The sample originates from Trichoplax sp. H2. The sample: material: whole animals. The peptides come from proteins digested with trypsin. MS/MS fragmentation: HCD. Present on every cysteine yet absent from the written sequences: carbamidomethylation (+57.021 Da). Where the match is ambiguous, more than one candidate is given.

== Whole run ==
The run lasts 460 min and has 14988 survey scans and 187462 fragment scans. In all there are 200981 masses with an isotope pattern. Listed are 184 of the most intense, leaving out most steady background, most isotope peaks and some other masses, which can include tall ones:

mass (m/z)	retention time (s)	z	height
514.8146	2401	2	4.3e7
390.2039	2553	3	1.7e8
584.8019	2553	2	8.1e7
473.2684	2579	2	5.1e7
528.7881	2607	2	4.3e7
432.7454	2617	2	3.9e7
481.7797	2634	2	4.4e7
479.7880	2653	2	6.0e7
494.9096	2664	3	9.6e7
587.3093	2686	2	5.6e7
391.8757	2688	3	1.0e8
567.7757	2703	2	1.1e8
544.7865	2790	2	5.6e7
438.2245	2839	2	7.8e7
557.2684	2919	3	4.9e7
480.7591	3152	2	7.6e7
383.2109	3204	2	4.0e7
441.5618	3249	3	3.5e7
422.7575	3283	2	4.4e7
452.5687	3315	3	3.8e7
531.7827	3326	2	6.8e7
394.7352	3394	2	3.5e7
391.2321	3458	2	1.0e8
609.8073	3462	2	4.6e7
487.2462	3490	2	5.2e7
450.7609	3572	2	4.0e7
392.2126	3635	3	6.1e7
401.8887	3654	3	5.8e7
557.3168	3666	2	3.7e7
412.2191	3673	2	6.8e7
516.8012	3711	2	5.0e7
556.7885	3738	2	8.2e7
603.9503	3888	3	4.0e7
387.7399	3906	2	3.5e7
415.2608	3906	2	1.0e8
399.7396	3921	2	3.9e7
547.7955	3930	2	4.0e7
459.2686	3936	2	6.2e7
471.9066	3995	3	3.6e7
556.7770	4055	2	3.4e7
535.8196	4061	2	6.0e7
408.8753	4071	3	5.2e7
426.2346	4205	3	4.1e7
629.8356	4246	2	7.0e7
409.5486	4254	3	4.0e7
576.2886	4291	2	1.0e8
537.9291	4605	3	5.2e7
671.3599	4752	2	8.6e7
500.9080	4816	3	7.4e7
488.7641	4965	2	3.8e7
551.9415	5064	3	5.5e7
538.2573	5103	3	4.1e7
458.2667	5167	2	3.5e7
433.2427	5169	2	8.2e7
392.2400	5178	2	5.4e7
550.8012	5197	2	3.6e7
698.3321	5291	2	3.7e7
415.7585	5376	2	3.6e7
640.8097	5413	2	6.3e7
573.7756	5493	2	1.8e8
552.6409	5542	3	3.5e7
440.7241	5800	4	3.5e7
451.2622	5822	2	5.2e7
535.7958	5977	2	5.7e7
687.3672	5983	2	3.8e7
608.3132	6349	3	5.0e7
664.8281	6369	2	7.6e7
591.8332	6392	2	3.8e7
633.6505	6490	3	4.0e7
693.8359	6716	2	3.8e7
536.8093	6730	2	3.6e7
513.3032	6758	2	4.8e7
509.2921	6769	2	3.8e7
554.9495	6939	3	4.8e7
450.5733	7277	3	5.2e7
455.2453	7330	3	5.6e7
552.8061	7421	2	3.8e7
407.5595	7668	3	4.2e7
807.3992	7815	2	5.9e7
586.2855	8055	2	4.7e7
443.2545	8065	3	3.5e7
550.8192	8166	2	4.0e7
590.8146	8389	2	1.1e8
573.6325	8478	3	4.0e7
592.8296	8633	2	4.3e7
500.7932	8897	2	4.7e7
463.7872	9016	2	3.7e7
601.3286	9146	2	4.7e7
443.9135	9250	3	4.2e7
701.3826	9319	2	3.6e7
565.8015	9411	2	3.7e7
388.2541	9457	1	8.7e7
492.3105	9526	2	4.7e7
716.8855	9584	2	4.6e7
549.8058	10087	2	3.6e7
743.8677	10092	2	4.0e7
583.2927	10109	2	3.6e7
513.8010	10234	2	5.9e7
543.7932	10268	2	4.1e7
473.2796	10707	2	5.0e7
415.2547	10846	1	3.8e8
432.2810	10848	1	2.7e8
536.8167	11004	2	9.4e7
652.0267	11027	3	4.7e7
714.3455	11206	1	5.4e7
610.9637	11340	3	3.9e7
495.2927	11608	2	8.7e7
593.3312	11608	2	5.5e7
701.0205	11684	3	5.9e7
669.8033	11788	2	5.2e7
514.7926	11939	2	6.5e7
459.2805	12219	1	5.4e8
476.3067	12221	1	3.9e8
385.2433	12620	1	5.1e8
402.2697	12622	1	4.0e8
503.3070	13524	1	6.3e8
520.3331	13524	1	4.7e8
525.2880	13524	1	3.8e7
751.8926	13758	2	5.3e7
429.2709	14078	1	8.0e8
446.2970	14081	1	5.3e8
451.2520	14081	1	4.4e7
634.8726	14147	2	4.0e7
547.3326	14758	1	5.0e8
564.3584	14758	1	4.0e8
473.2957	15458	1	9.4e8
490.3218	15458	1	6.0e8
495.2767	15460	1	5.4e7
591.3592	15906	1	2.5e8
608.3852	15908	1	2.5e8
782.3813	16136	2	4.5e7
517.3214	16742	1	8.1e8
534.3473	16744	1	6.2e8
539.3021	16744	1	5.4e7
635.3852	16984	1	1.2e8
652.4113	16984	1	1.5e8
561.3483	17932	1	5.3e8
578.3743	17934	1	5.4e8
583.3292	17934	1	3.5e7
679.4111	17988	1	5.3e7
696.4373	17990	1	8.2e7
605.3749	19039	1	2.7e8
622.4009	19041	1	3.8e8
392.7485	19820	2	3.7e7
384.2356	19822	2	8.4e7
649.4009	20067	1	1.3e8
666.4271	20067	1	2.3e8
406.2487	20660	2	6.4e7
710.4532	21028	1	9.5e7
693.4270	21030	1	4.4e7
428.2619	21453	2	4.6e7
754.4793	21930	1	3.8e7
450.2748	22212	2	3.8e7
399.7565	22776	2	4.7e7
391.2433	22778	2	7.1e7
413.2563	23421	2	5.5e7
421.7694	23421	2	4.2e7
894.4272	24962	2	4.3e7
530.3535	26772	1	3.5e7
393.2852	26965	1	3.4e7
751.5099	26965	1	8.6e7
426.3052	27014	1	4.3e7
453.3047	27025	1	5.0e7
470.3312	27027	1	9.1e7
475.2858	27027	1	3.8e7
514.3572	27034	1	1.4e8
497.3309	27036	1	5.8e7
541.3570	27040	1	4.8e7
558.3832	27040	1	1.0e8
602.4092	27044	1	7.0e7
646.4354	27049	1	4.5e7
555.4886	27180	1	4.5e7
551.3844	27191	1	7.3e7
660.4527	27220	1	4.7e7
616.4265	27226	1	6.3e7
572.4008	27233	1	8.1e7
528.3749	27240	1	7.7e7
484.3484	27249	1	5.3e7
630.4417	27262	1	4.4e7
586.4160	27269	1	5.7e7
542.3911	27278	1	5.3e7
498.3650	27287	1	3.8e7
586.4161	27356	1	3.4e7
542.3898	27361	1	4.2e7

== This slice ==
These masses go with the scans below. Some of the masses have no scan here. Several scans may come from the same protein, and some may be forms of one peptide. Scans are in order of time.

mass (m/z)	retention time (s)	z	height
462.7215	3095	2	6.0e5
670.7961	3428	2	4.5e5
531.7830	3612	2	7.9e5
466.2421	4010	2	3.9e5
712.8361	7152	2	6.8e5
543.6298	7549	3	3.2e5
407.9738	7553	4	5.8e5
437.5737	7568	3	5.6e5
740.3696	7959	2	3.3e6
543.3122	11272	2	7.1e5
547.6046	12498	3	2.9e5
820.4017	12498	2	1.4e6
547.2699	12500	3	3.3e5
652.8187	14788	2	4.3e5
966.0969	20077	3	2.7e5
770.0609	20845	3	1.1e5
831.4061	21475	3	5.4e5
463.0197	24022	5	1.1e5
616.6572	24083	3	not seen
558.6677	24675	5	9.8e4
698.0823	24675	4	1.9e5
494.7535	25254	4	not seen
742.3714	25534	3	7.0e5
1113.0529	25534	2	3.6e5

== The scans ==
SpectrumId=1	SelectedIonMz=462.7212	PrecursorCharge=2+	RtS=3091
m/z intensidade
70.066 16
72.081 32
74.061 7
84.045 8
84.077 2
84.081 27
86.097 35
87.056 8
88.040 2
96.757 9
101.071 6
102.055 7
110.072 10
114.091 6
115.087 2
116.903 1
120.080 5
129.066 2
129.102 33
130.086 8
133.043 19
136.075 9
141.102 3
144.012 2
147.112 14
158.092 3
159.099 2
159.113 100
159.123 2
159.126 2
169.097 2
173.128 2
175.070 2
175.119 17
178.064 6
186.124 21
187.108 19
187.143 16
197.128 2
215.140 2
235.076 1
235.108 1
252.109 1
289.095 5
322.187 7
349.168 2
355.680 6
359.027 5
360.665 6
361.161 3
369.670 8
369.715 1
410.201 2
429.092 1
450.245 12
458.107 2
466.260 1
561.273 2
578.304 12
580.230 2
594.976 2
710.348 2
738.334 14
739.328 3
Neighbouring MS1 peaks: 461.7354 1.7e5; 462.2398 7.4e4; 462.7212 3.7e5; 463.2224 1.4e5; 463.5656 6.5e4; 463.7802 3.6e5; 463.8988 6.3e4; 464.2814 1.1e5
First choice: SVCQQFR (99%)
Marked peaks:
72.08 → imm V
84.05 → imm Q-NH3
101.07 → imm Q
120.08 → imm F
133.04 → imm C(cam)
158.09 → y1-NH3
159.11 → a2
169.10 → b2-H2O
175.12 → y1
187.11 → b2
289.10 → internal-CQ
322.19 → y2
361.16 → y5-NH3++
369.67 → y5++
450.25 → y3
561.27 → y4-NH3
578.30 → y4
738.33 → y5

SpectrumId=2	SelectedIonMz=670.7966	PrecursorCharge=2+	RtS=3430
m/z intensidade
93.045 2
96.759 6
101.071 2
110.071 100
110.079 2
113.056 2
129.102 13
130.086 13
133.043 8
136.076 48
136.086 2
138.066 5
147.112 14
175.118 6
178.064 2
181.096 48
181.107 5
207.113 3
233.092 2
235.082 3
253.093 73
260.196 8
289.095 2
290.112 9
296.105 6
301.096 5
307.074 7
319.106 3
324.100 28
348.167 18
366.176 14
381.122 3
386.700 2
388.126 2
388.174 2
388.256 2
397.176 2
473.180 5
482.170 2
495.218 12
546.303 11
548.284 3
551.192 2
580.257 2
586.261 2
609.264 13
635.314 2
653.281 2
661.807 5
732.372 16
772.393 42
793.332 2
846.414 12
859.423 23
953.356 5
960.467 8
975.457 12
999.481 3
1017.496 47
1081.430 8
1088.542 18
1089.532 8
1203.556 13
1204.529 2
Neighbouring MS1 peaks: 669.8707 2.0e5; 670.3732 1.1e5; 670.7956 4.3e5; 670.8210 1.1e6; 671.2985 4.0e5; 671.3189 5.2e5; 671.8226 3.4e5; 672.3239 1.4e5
First choice: YCGTSPESGNIR (99%)
Marked peaks:
133.04 → imm C(cam)
136.08 → imm Y
175.12 → y1
296.11 → a2
301.10 → internal-CGT-H2O
319.11 → internal-CGT
324.10 → b2
381.12 → b3
386.70 → y7++
482.17 → b4
546.30 → y5
551.19 → b5-H2O
580.26 → y11-H2O++
772.39 → y7
859.42 → y8
960.47 → y9
999.48 → y10-H2O
1017.50 → y10
Apparently also in the isolation window: HDIENPSCQIK/2 at m/z 670.82, with y1 147.11, b2 253.09, y2 260.20, b3 366.18, y3 388.26, b4 495.22, y4 548.28, b5 609.26, y5 635.31, y6 732.37, y7 846.41, y8 975.46, b9 1081.43, y9 1088.54

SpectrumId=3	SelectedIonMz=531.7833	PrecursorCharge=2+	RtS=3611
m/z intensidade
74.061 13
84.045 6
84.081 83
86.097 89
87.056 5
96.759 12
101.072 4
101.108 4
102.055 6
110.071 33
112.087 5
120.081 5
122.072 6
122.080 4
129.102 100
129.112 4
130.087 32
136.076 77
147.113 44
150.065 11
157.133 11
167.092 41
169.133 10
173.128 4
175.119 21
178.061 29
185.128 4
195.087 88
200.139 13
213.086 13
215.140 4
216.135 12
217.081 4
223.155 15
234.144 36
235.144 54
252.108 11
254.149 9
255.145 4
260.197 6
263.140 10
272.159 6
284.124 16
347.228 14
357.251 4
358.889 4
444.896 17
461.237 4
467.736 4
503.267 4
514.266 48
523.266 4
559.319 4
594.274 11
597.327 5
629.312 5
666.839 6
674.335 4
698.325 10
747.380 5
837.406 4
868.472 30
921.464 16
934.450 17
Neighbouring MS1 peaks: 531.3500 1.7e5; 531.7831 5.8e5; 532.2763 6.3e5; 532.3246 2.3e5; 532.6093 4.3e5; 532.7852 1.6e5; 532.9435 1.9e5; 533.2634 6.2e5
First choice: GHGTLYSLSK (99%)
Marked peaks:
74.06 → imm T
84.08 → imm K-NH3
86.10 → imm L/I
101.11 → imm K
110.07 → imm H
129.10 → y1-H2O
130.09 → y1-NH3
136.08 → imm Y
147.11 → y1
167.09 → a2
195.09 → b2
215.14 → internal-TL
216.14 → y2-H2O
234.14 → y2
252.11 → b3
254.15 → internal-GTL-H2O
272.16 → internal-GTL
347.23 → y3
503.27 → y9++
523.27 → precursor-NH3++
597.33 → y5
629.31 → b6
698.33 → b7-H2O
868.47 → y8

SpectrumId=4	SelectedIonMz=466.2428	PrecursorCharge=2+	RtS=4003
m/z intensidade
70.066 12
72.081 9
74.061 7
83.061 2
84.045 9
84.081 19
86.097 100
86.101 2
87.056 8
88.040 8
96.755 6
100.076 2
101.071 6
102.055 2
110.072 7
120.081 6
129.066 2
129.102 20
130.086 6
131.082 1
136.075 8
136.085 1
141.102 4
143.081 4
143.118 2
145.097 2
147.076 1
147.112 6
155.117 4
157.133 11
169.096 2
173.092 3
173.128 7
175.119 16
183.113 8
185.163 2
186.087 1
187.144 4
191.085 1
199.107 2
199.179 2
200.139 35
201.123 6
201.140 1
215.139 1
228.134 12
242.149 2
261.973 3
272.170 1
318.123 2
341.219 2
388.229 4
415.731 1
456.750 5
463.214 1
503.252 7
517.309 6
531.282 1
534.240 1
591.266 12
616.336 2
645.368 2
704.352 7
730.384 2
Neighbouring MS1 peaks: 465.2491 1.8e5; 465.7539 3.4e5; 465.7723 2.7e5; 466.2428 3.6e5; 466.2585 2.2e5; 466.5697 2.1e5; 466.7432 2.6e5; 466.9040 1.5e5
First choice: NLLGAQCR (98%)
Marked peaks:
84.05 → imm Q-NH3
86.10 → imm L/I
87.06 → a1
101.07 → imm Q
129.07 → internal-GA
175.12 → y1
200.14 → a2
201.14 → a2 isotope
228.13 → b2
242.15 → internal-LGA
318.12 → y2-NH3
341.22 → b3
463.21 → y3
534.24 → y4
591.27 → y5
704.35 → y6

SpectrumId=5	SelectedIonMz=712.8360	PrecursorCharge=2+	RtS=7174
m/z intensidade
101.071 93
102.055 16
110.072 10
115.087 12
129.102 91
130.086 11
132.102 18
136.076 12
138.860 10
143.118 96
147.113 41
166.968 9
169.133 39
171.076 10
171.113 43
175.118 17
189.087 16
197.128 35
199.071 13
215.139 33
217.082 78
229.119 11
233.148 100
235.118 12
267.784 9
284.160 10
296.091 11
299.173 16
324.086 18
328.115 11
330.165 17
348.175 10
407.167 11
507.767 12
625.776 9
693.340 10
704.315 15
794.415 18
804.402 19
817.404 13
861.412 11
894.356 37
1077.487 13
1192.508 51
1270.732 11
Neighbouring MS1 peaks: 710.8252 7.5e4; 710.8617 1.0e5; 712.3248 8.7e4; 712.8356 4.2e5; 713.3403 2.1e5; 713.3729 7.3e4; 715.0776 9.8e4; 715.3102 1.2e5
First choice: GLQPHGDVGSEDTL (99%)
Marked peaks:
101.07 → imm Q
102.06 → imm E
110.07 → imm H
132.10 → y1
143.12 → a2
171.11 → b2
215.14 → y2-H2O
233.15 → y2
299.17 → b3
330.17 → y3-H2O
348.18 → y3
407.17 → internal-PHGD
704.32 → precursor-NH3++
804.40 → b8
861.41 → b9
1077.49 → b11
1192.51 → b12

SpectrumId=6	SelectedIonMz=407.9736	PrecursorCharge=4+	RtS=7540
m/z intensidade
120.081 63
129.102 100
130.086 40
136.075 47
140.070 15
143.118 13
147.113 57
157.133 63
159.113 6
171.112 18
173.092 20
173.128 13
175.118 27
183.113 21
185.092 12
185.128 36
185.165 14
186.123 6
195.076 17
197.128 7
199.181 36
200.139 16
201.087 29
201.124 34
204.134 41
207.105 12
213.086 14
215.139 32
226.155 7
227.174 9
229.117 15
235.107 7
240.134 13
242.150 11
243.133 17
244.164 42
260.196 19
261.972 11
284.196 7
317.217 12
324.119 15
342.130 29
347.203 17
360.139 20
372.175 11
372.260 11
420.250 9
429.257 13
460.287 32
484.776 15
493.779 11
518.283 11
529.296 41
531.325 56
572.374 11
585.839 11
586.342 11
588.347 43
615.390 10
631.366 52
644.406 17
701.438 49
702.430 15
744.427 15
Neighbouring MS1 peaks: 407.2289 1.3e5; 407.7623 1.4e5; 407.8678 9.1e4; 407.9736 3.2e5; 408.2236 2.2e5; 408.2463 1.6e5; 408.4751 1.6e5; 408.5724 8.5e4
First choice: ETEVLAELEKDKPK (99%)
Marked peaks:
129.10 → y1-H2O
130.09 → y1-NH3
147.11 → y1
213.09 → b2-H2O
226.16 → y2-H2O
244.16 → y2
284.20 → internal-VLA
342.13 → b3-H2O
360.14 → b3
372.18 → internal-ELE
372.26 → y3
420.25 → y7-H2O++
429.26 → y7++
484.78 → y8-H2O++
493.78 → y8++
529.30 → y9++
585.84 → y10++
586.34 → y10++ isotope
744.43 → y6

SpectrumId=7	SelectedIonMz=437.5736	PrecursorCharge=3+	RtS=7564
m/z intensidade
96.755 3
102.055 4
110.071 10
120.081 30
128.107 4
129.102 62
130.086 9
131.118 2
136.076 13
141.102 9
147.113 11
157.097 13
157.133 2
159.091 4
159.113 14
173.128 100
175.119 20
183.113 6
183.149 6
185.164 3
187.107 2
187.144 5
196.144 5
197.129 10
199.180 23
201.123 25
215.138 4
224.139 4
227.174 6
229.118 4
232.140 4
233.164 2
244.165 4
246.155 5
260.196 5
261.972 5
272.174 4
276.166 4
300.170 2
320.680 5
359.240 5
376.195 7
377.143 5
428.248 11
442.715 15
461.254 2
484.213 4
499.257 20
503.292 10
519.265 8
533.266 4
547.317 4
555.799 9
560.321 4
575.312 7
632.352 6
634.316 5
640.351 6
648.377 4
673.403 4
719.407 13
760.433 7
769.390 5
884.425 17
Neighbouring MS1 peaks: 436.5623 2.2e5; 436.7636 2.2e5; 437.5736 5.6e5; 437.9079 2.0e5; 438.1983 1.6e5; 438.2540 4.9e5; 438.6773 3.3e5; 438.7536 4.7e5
First choice: SLILDEHNITR (99%)
Marked peaks:
102.06 → imm E
110.07 → imm H
173.13 → a2
175.12 → y1
183.11 → b2-H2O
187.14 → internal-IT-CO
197.13 → internal-IT-H2O
199.18 → internal-LI-CO
201.12 → b2
215.14 → internal-IT
227.17 → internal-LI
229.12 → internal-LD
276.17 → y2
320.68 → y5++
376.20 → y6-H2O++
442.72 → y7++
499.26 → y8++
503.29 → y4
555.80 → y9++
640.35 → y5
769.39 → y6
884.43 → y7

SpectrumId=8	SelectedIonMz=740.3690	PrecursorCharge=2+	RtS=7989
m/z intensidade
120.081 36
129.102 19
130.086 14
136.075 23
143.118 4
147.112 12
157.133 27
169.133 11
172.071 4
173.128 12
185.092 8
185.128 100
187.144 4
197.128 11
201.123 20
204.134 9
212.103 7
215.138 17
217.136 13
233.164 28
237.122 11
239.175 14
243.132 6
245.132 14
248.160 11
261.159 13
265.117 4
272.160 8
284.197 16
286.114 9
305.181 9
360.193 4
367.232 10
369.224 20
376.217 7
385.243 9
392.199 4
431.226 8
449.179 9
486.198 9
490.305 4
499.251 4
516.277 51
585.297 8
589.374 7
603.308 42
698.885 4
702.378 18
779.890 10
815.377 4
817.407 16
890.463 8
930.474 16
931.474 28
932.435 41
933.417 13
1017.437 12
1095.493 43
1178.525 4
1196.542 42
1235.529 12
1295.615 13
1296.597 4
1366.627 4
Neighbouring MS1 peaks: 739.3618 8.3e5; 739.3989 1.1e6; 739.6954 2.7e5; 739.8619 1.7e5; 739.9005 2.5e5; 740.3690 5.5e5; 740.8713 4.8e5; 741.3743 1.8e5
First choice: IAVTYDDVSPNTGK (99%)
Marked peaks:
129.10 → y1-H2O
130.09 → y1-NH3
136.08 → imm Y
147.11 → y1
157.13 → a2
173.13 → internal-VT-CO
185.09 → internal-SP
185.13 → b2
201.12 → internal-VT
204.13 → y2
212.10 → internal-PN
237.12 → internal-TY-CO
265.12 → internal-TY
272.16 → internal-AVT
284.20 → b3
305.18 → y3
367.23 → b4-H2O
385.24 → b4
499.25 → y5-NH3
516.28 → y5
585.30 → y6-H2O
603.31 → y6
702.38 → y7
817.41 → y8
932.44 → y9
1095.49 → y10
1178.53 → y11-H2O
1196.54 → y11
1295.62 → y12

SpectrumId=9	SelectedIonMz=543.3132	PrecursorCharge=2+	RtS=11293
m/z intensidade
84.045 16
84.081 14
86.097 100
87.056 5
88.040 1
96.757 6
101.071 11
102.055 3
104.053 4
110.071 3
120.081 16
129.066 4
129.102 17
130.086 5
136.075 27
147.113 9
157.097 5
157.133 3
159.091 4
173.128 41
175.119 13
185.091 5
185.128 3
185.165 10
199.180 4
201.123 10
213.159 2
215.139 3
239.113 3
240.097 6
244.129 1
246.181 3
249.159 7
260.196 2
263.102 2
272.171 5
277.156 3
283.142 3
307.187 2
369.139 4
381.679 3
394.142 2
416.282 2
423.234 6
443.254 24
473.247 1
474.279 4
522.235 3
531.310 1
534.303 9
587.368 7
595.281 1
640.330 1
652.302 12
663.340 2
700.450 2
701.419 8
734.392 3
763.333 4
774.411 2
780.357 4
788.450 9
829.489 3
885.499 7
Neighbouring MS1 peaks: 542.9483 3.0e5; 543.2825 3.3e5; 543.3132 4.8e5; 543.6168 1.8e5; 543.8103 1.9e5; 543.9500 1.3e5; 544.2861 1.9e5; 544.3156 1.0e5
First choice: SLPSGIDGLVK (99%)
Marked peaks:
84.08 → imm K-NH3
86.10 → imm L/I
88.04 → imm D
129.10 → y1-H2O
130.09 → y1-NH3
147.11 → y1
157.10 → internal-PS-CO
173.13 → a2
185.09 → internal-PS
185.17 → internal-LV-CO
201.12 → b2
213.16 → internal-LV
246.18 → y2
416.28 → y4
443.25 → y9++
531.31 → y5
534.30 → precursor-H2O++
701.42 → y7
788.45 → y8
885.50 → y9

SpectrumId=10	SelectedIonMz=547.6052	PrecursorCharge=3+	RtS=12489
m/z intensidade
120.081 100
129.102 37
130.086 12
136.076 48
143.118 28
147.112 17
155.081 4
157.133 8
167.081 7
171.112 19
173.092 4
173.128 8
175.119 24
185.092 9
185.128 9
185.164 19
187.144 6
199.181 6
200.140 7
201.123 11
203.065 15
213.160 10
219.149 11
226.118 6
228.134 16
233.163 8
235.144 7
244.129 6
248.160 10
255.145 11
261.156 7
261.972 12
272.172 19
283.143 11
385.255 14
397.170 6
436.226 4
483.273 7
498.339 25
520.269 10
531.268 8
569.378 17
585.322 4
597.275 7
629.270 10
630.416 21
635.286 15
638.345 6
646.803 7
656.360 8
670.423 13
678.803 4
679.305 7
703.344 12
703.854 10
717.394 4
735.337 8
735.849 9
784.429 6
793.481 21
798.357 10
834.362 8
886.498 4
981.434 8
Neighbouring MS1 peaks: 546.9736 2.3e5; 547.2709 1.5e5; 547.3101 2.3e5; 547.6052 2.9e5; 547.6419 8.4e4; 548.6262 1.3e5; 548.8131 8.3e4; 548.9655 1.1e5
First choice: GGILAEGPFYDASTNK as its M+1 isotope (90%)
Marked peaks:
120.08 → imm F
129.10 → y1-H2O
130.09 → y1-NH3
136.08 → imm Y
147.11 → y1
173.09 → y3-NH3++
200.14 → a3
228.13 → b3
244.13 → y2-NH3
261.16 → y2
520.27 → y5
798.36 → y7

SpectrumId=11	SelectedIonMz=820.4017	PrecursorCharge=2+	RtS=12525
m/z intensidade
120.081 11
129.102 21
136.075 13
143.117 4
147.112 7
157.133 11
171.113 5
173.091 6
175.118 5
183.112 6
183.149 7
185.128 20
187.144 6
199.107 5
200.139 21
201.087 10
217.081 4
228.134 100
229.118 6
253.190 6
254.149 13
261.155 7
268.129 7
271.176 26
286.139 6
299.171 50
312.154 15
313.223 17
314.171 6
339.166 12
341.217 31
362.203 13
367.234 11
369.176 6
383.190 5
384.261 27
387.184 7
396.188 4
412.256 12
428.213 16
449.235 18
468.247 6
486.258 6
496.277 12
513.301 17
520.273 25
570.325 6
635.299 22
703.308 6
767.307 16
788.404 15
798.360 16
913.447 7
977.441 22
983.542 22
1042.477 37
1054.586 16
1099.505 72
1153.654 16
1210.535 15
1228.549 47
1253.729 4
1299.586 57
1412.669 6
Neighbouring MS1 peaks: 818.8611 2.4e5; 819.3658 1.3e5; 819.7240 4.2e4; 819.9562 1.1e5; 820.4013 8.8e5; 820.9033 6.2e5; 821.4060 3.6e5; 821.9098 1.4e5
First choice: GGILAEGPFYDASTNK (99%)
Marked peaks:
120.08 → imm F
129.10 → y1-H2O
136.08 → imm Y
143.12 → internal-GI-CO
147.11 → y1
157.13 → internal-LA-CO
171.11 → internal-GI
173.09 → internal-AE-CO
185.13 → internal-LA
200.14 → a3
201.09 → internal-AE
228.13 → b3
261.16 → y2
313.22 → a4
314.17 → internal-LAE
341.22 → b4
362.20 → y3
384.26 → a5
412.26 → b5
449.24 → y4
520.27 → y5
635.30 → y6
798.36 → y7
1042.48 → y9
1099.51 → y10
1210.54 → y11-H2O
1228.55 → y11
1299.59 → y12
1412.67 → y13

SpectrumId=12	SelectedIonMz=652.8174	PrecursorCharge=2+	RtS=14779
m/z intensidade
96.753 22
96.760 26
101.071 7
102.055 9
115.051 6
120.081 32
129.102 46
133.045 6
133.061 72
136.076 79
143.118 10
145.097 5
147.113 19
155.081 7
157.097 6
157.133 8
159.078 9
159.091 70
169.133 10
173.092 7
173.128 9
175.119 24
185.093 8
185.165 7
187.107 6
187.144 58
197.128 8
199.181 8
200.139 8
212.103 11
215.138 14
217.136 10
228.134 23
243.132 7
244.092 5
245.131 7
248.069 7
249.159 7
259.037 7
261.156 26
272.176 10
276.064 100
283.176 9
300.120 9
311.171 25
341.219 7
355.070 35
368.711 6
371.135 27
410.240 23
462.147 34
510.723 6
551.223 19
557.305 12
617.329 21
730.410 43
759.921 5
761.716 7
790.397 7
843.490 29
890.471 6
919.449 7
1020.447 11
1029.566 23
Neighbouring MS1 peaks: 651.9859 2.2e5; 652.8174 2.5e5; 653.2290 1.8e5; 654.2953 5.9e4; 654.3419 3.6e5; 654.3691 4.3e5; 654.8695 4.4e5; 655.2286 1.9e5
First choice: DCWIINLENK (99%)
Marked peaks:
102.06 → imm E
129.10 → y1-H2O
133.05 → imm C(cam)
147.11 → y1
159.09 → imm W
248.07 → a2
261.16 → y2
276.06 → b2
341.22 → internal-IIN
462.15 → b3
617.33 → y5
730.41 → y6
843.49 → y7
1029.57 → y8

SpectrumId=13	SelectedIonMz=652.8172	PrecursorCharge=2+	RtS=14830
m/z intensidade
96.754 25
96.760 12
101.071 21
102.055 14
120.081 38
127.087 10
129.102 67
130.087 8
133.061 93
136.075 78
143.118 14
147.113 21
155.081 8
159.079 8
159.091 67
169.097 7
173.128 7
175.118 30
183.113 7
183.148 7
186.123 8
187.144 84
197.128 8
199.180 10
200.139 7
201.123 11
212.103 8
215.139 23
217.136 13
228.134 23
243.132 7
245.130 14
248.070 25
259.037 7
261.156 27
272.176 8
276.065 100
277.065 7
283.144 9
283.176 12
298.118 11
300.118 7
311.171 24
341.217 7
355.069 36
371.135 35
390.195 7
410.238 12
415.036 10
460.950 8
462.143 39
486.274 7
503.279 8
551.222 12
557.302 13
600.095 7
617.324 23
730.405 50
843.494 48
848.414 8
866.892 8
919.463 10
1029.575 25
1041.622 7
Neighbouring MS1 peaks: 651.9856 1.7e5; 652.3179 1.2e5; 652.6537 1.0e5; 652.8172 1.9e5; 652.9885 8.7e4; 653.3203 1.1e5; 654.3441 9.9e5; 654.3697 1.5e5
Same precursor as scan 12. The peaks in common include scan 12's b2, b3, y1, y2, y5, y6, y7 and y8.
First choice: DCWIINLENK (99%)
Marked peaks:
102.06 → imm E
129.10 → y1-H2O
130.09 → y1-NH3
147.11 → y1
159.09 → imm W
248.07 → a2
261.16 → y2
276.07 → b2
341.22 → internal-IIN
390.20 → y3
462.14 → b3
503.28 → y4
617.32 → y5
730.41 → y6
843.49 → y7
1029.58 → y8

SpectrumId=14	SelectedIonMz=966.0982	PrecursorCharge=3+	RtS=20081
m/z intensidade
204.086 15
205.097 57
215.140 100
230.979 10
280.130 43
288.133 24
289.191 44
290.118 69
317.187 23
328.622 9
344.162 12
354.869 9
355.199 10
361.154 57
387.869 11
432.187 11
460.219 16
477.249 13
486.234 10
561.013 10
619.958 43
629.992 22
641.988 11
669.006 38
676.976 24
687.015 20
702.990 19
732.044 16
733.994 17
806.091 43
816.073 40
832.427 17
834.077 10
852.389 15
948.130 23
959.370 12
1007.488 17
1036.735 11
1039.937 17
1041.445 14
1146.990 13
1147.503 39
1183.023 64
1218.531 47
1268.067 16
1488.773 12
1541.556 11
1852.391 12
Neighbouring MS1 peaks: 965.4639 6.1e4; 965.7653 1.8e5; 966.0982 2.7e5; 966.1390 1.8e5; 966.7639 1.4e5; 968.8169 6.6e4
First choice: not identified

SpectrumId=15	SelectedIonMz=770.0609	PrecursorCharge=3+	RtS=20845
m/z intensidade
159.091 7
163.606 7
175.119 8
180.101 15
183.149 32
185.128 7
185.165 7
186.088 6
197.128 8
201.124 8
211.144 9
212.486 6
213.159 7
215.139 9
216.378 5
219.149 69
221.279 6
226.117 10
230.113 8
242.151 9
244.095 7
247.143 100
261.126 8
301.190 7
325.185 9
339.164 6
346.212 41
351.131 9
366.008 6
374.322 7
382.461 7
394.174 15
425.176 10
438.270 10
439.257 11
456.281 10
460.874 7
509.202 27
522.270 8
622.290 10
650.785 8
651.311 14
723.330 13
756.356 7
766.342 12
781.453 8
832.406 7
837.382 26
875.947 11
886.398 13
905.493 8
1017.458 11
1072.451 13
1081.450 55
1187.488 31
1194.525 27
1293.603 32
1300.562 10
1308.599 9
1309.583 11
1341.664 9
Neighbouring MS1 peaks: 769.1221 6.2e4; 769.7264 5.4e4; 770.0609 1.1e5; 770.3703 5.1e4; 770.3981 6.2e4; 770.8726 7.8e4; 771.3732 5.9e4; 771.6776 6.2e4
First choice: no confident match

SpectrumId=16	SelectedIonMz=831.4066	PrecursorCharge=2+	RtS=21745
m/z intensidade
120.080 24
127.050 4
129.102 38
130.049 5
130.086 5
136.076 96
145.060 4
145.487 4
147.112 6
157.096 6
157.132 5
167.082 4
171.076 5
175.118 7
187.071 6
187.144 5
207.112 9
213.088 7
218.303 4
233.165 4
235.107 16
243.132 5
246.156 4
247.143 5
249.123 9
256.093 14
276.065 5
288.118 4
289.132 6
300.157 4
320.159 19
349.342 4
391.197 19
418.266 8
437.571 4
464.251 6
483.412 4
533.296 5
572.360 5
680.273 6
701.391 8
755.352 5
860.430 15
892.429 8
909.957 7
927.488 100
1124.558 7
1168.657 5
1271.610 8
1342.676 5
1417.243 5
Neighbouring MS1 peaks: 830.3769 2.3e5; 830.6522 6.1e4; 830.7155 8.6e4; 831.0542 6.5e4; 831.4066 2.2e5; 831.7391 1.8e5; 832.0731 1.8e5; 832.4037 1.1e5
First choice: GVYAFDFDLTDGTIK (99%)
Marked peaks:
120.08 → imm F
129.10 → a2
130.09 → y1-NH3
136.08 → imm Y
147.11 → y1
157.10 → b2
207.11 → internal-YA-CO
235.11 → internal-YA
320.16 → b3
391.20 → b4
418.27 → y4
533.30 → y5
1124.56 → y10
1271.61 → y11

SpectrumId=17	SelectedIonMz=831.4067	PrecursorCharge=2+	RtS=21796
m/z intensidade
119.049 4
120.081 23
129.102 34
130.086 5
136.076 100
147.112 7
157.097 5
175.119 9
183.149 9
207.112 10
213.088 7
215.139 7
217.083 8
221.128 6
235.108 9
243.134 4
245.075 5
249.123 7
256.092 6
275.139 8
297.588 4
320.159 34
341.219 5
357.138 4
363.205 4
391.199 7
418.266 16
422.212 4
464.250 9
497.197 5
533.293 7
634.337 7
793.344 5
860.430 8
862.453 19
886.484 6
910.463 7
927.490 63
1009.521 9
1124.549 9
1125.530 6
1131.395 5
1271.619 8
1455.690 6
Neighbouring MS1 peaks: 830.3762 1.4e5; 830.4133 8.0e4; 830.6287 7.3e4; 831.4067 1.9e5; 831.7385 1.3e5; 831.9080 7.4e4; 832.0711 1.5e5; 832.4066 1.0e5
Same precursor as scan 16. Shared peaks include that scan's b2, b3, b4, y1, y4, y5, y10 and y11.
First choice: GVYAFDFDLTDGTIK (99%)
Marked peaks:
120.08 → imm F
129.10 → a2
130.09 → y1-NH3
136.08 → imm Y
147.11 → y1
157.10 → b2
207.11 → internal-YA-CO
215.14 → internal-LT
217.08 → internal-TD
235.11 → internal-YA
320.16 → b3
363.21 → a4
391.20 → b4
418.27 → y4
533.29 → y5
634.34 → y6
862.45 → y8
1009.52 → y9
1124.55 → y10
1271.62 → y11

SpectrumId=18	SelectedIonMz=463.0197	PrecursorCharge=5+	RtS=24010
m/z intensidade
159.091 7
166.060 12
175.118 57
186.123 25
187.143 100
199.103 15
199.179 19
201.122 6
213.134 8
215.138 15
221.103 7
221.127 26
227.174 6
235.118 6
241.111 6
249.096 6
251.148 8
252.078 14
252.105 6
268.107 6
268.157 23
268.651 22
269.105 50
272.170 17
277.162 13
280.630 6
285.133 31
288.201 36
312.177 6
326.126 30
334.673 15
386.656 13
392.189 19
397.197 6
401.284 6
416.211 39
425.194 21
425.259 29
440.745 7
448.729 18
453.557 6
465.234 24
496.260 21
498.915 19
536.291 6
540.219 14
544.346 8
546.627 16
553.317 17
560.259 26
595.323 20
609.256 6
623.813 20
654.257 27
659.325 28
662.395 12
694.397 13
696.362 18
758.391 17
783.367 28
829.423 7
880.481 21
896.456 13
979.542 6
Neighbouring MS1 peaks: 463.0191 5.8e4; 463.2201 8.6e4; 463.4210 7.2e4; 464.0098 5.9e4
First choice: MHGVDNYTFHNVLDDQHIR (99%)
Marked peaks:
175.12 → y1
213.13 → y3++
241.11 → a2
251.15 → internal-HI
252.11 → internal-HN
268.65 → y4-NH3++
269.11 → b2
277.16 → y4++
285.13 → internal-FH
288.20 → y2
326.13 → b3
334.67 → y5++
392.19 → y6++
397.20 → a4
416.21 → y10+++
425.19 → b4
425.26 → y3
448.73 → y7++
465.23 → y11+++
498.92 → y12+++
536.29 → y4-NH3
540.22 → b5
553.32 → y4
623.81 → y10++
654.26 → b6
783.37 → y6
896.46 → y7
Apparently also in the isolation window: TLLDRVPDLAVVTM[Oxidation]HR/4 at m/z 463.76, with b2 215.14, y2 312.18, y4 560.26, y5 659.33, y6 758.39, y7 829.42

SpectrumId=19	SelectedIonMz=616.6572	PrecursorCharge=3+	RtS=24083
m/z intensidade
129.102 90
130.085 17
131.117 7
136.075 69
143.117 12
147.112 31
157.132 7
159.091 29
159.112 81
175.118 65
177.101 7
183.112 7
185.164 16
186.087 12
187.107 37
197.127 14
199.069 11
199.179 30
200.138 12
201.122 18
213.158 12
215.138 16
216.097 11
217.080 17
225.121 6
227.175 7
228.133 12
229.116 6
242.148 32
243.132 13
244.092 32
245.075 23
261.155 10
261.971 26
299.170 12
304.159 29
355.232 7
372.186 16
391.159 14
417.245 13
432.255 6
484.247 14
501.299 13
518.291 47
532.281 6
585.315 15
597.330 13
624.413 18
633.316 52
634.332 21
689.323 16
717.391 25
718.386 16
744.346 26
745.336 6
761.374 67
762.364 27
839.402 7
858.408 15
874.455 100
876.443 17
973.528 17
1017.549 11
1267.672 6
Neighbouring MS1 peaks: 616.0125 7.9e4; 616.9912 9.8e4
First choice: SVDQFANLVLQDTIER (99%)
Marked peaks:
159.11 → a2
175.12 → y1
187.11 → b2
299.17 → internal-ANL
304.16 → y2
372.19 → y6-H2O++
391.16 → internal-DQF
417.25 → y3
518.29 → y4
633.32 → y5
744.35 → y6-NH3
761.37 → y6
874.46 → y7
973.53 → y8

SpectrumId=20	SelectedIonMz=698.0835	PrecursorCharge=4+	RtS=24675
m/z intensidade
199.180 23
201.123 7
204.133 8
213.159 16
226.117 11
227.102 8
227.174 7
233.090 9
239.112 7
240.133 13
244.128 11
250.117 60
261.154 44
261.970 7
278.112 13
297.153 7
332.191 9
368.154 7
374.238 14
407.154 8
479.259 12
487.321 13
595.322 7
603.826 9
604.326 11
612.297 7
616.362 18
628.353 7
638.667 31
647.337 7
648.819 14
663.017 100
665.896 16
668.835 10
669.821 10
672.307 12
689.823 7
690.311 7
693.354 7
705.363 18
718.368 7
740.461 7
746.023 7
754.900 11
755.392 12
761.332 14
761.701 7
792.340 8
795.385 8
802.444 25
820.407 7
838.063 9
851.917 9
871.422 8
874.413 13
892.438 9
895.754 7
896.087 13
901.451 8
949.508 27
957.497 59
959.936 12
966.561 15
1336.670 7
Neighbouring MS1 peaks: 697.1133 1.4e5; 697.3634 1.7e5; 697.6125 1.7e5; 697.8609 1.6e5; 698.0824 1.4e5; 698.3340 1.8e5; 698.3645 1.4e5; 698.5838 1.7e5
First choice: NYETHLIHEDSEDEKFWELLGGK (99%)
Marked peaks:
204.13 → y2
244.13 → y3-NH3
250.12 → a2
261.15 → y3
278.11 → b2
368.15 → internal-ETH
374.24 → y4
407.15 → b3
487.32 → y5
603.83 → y10++
604.33 → y10++ isotope
616.36 → y6
802.44 → y7
838.06 → y21+++
871.42 → b7
949.51 → y8
959.94 → y16++

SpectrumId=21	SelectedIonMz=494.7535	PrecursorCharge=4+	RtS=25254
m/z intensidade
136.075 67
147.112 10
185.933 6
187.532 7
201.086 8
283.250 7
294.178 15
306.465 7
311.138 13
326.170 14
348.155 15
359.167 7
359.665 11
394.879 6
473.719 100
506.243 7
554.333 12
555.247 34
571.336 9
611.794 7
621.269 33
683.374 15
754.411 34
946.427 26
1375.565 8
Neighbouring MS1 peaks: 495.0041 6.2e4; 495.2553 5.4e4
First choice: HRPDDPIDYLAEFIFK (99%)
Marked peaks:
136.08 → imm Y
147.11 → y1
201.09 → internal-AE
294.18 → y2
311.14 → b5++
326.17 → internal-DPI
348.16 → internal-AEF
359.67 → b6++
473.72 → b8++
506.24 → b4
554.33 → y4
555.25 → b9++
611.79 → b10++
621.27 → b5
683.37 → y5
754.41 → y6
946.43 → b8

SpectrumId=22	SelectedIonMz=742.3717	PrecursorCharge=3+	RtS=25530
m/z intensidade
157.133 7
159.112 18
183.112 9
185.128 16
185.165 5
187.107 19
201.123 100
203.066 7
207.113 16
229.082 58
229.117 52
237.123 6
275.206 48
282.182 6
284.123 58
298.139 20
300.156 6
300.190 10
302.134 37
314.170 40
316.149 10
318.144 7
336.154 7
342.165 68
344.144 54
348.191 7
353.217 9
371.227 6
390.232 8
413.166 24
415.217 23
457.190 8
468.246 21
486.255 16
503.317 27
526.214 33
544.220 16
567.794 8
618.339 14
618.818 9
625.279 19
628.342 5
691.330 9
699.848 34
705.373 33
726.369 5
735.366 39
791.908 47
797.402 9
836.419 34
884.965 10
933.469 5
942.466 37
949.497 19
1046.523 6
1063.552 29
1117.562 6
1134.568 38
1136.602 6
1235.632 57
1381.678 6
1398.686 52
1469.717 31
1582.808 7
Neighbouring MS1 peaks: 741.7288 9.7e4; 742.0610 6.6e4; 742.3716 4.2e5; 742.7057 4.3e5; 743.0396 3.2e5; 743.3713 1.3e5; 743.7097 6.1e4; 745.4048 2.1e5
First choice: [Acetyl]-ADLDSVLAYTANLMSDIDKK (99%)
Marked peaks:
157.13 → internal-LA-CO
185.13 → internal-LA
187.11 → y3-NH3++
201.12 → internal-DL-CO
203.07 → internal-DS
229.08 → b2
229.12 → internal-DL
275.21 → y2
282.18 → internal-SVL-H2O
284.12 → internal-DSV-H2O
298.14 → internal-LDS-H2O
300.19 → internal-SVL
302.13 → internal-DSV
314.17 → a3
316.15 → internal-LDS
318.14 → internal-AYT-H2O
336.15 → internal-AYT
342.17 → b3
344.14 → internal-DLD
348.19 → internal-LAY
371.23 → internal-SVLA
390.23 → y3
415.22 → internal-LDSV
457.19 → b4
503.32 → y4
526.21 → b5-H2O
544.22 → b5
567.79 → y10++
618.34 → y5
625.28 → b6-H2O
691.33 → y12-NH3++
699.85 → y12++
705.37 → y6
726.37 → y13-H2O++
735.37 → y13++
791.91 → y14++
836.42 → y7
884.97 → y16++
933.47 → y17-H2O++
942.47 → y17++
949.50 → y8
1046.52 → y9-NH3
1063.55 → y9
1117.56 → y10-NH3
1134.57 → y10
1235.63 → y11
1381.68 → y12-NH3
1398.69 → y12
1469.72 → y13
1582.81 → y14

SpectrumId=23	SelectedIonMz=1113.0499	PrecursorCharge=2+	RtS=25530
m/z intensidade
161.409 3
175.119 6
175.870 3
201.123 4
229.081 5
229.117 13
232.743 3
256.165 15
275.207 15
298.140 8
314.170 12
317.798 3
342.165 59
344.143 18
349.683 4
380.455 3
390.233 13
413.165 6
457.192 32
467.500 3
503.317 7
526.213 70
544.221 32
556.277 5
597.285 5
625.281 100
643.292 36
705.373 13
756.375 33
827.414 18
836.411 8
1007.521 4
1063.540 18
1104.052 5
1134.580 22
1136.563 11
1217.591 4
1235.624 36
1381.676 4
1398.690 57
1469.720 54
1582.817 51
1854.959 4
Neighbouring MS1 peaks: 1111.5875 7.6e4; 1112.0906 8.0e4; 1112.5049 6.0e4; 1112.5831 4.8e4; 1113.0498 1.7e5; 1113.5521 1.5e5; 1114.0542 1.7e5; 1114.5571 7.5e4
The same neutral mass as scan 22, at another charge and at about the same time. Recurring here: that scan's y6, y7, y9, y10, y11, y12, y13 and y14.
First choice: [Acetyl]-ADLDSVLAYTANLMSDIDKK (99%)
Marked peaks:
201.12 → internal-DL-CO
229.08 → b2
229.12 → internal-DL
275.21 → y2
314.17 → a3
342.17 → b3
344.14 → internal-DLD
390.23 → y3
457.19 → b4
503.32 → y4
526.21 → b5-H2O
544.22 → b5
625.28 → b6-H2O
643.29 → b6
705.37 → y6
756.38 → b7
827.41 → b8
836.41 → y7
1063.54 → y9
1104.05 → precursor-H2O++
1134.58 → y10
1235.62 → y11
1398.69 → y12
1469.72 → y13
1582.82 → y14

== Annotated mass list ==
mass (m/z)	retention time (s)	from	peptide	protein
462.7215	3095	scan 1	SVCQQFR	AAA+ ATPase domain-containing protein (B3RI54)
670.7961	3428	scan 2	YCGTSPESGNIR	AAA+ ATPase domain-containing protein (B3RI54)
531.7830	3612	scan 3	GHGTLYSLSK	Regucalcin (B3RS39)
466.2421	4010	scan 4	NLLGAQCR	Gelsolin-like domain-containing protein (B3S8E5)
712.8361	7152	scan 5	GLQPHGDVGSEDTL	LSM1
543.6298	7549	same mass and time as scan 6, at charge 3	ETEVLAELEKDKPK	Regucalcin (B3RS39)
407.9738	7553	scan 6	ETEVLAELEKDKPK	Regucalcin (B3RS39)
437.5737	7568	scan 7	SLILDEHNITR	AAA+ ATPase domain-containing protein (B3RI54)
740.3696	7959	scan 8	IAVTYDDVSPNTGK	Regucalcin (B3RS39)
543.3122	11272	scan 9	SLPSGIDGLVK	Gelsolin-like domain-containing protein (B3S8E5)
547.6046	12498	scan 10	GGILAEGPFYDASTNK as its M+1 isotope	Regucalcin (B3RS39)
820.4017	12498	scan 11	GGILAEGPFYDASTNK	Regucalcin (B3RS39)
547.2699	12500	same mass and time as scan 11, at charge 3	GGILAEGPFYDASTNK	Regucalcin (B3RS39)
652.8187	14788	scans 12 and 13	DCWIINLENK	Regucalcin (B3RS39)
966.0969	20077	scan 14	unknown	-
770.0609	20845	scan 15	unknown	-
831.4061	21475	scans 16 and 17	GVYAFDFDLTDGTIK	Regucalcin (B3RS39)
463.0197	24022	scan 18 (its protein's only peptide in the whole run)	MHGVDNYTFHNVLDDQHIR	Glutaredoxin-related protein 5, mitochondrial (B3S569) (rests on one peptide)
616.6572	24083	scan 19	SVDQFANLVLQDTIER	LSM1
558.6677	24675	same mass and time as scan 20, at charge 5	NYETHLIHEDSEDEKFWELLGGK	Gelsolin-like domain-containing protein (B3S8E5)
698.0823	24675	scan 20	NYETHLIHEDSEDEKFWELLGGK	Gelsolin-like domain-containing protein (B3S8E5)
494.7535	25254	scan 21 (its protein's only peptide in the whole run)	HRPDDPIDYLAEFIFK	Adenylate kinase 7 (B3RKN7) (rests on one peptide)
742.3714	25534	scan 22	[Acetyl]-ADLDSVLAYTANLMSDIDKK	LSM1
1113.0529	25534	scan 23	[Acetyl]-ADLDSVLAYTANLMSDIDKK	LSM1

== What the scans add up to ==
- Scans 1, 2 and 7: 3 peptides of AAA+ ATPase domain-containing protein (TRIADDRAFT_18708, B3RI54, Trichoplax adhaerens). These scans cover residues 45-55, 393-404 and 409-415 of its 523 residues.
- Scans 3, 6, 8, 10, 11, 12, 13, 16 and 17: 6 peptides of Regucalcin (TRIADDRAFT_54463, B3RS39, Trichoplax adhaerens). These scans cover residues 37-52, 93-102, 112-125, 162-171, 206-220 and 224-237 of its 337 residues.
- Scans 4, 9 and 20: 3 peptides of Gelsolin-like domain-containing protein (TRIADDRAFT_31139, B3S8E5, Trichoplax adhaerens). These scans cover residues 282-292, 564-571 and 1107-1129 of its 1244 residues.
- Scans 5, 19, 22 and 23: 3 peptides of U6 snRNA-associated Sm-like protein LSm1 (LSM1, B3S3F7, Trichoplax adhaerens). These scans cover residues 2-21, 38-53 and 124-137 of its 137 residues.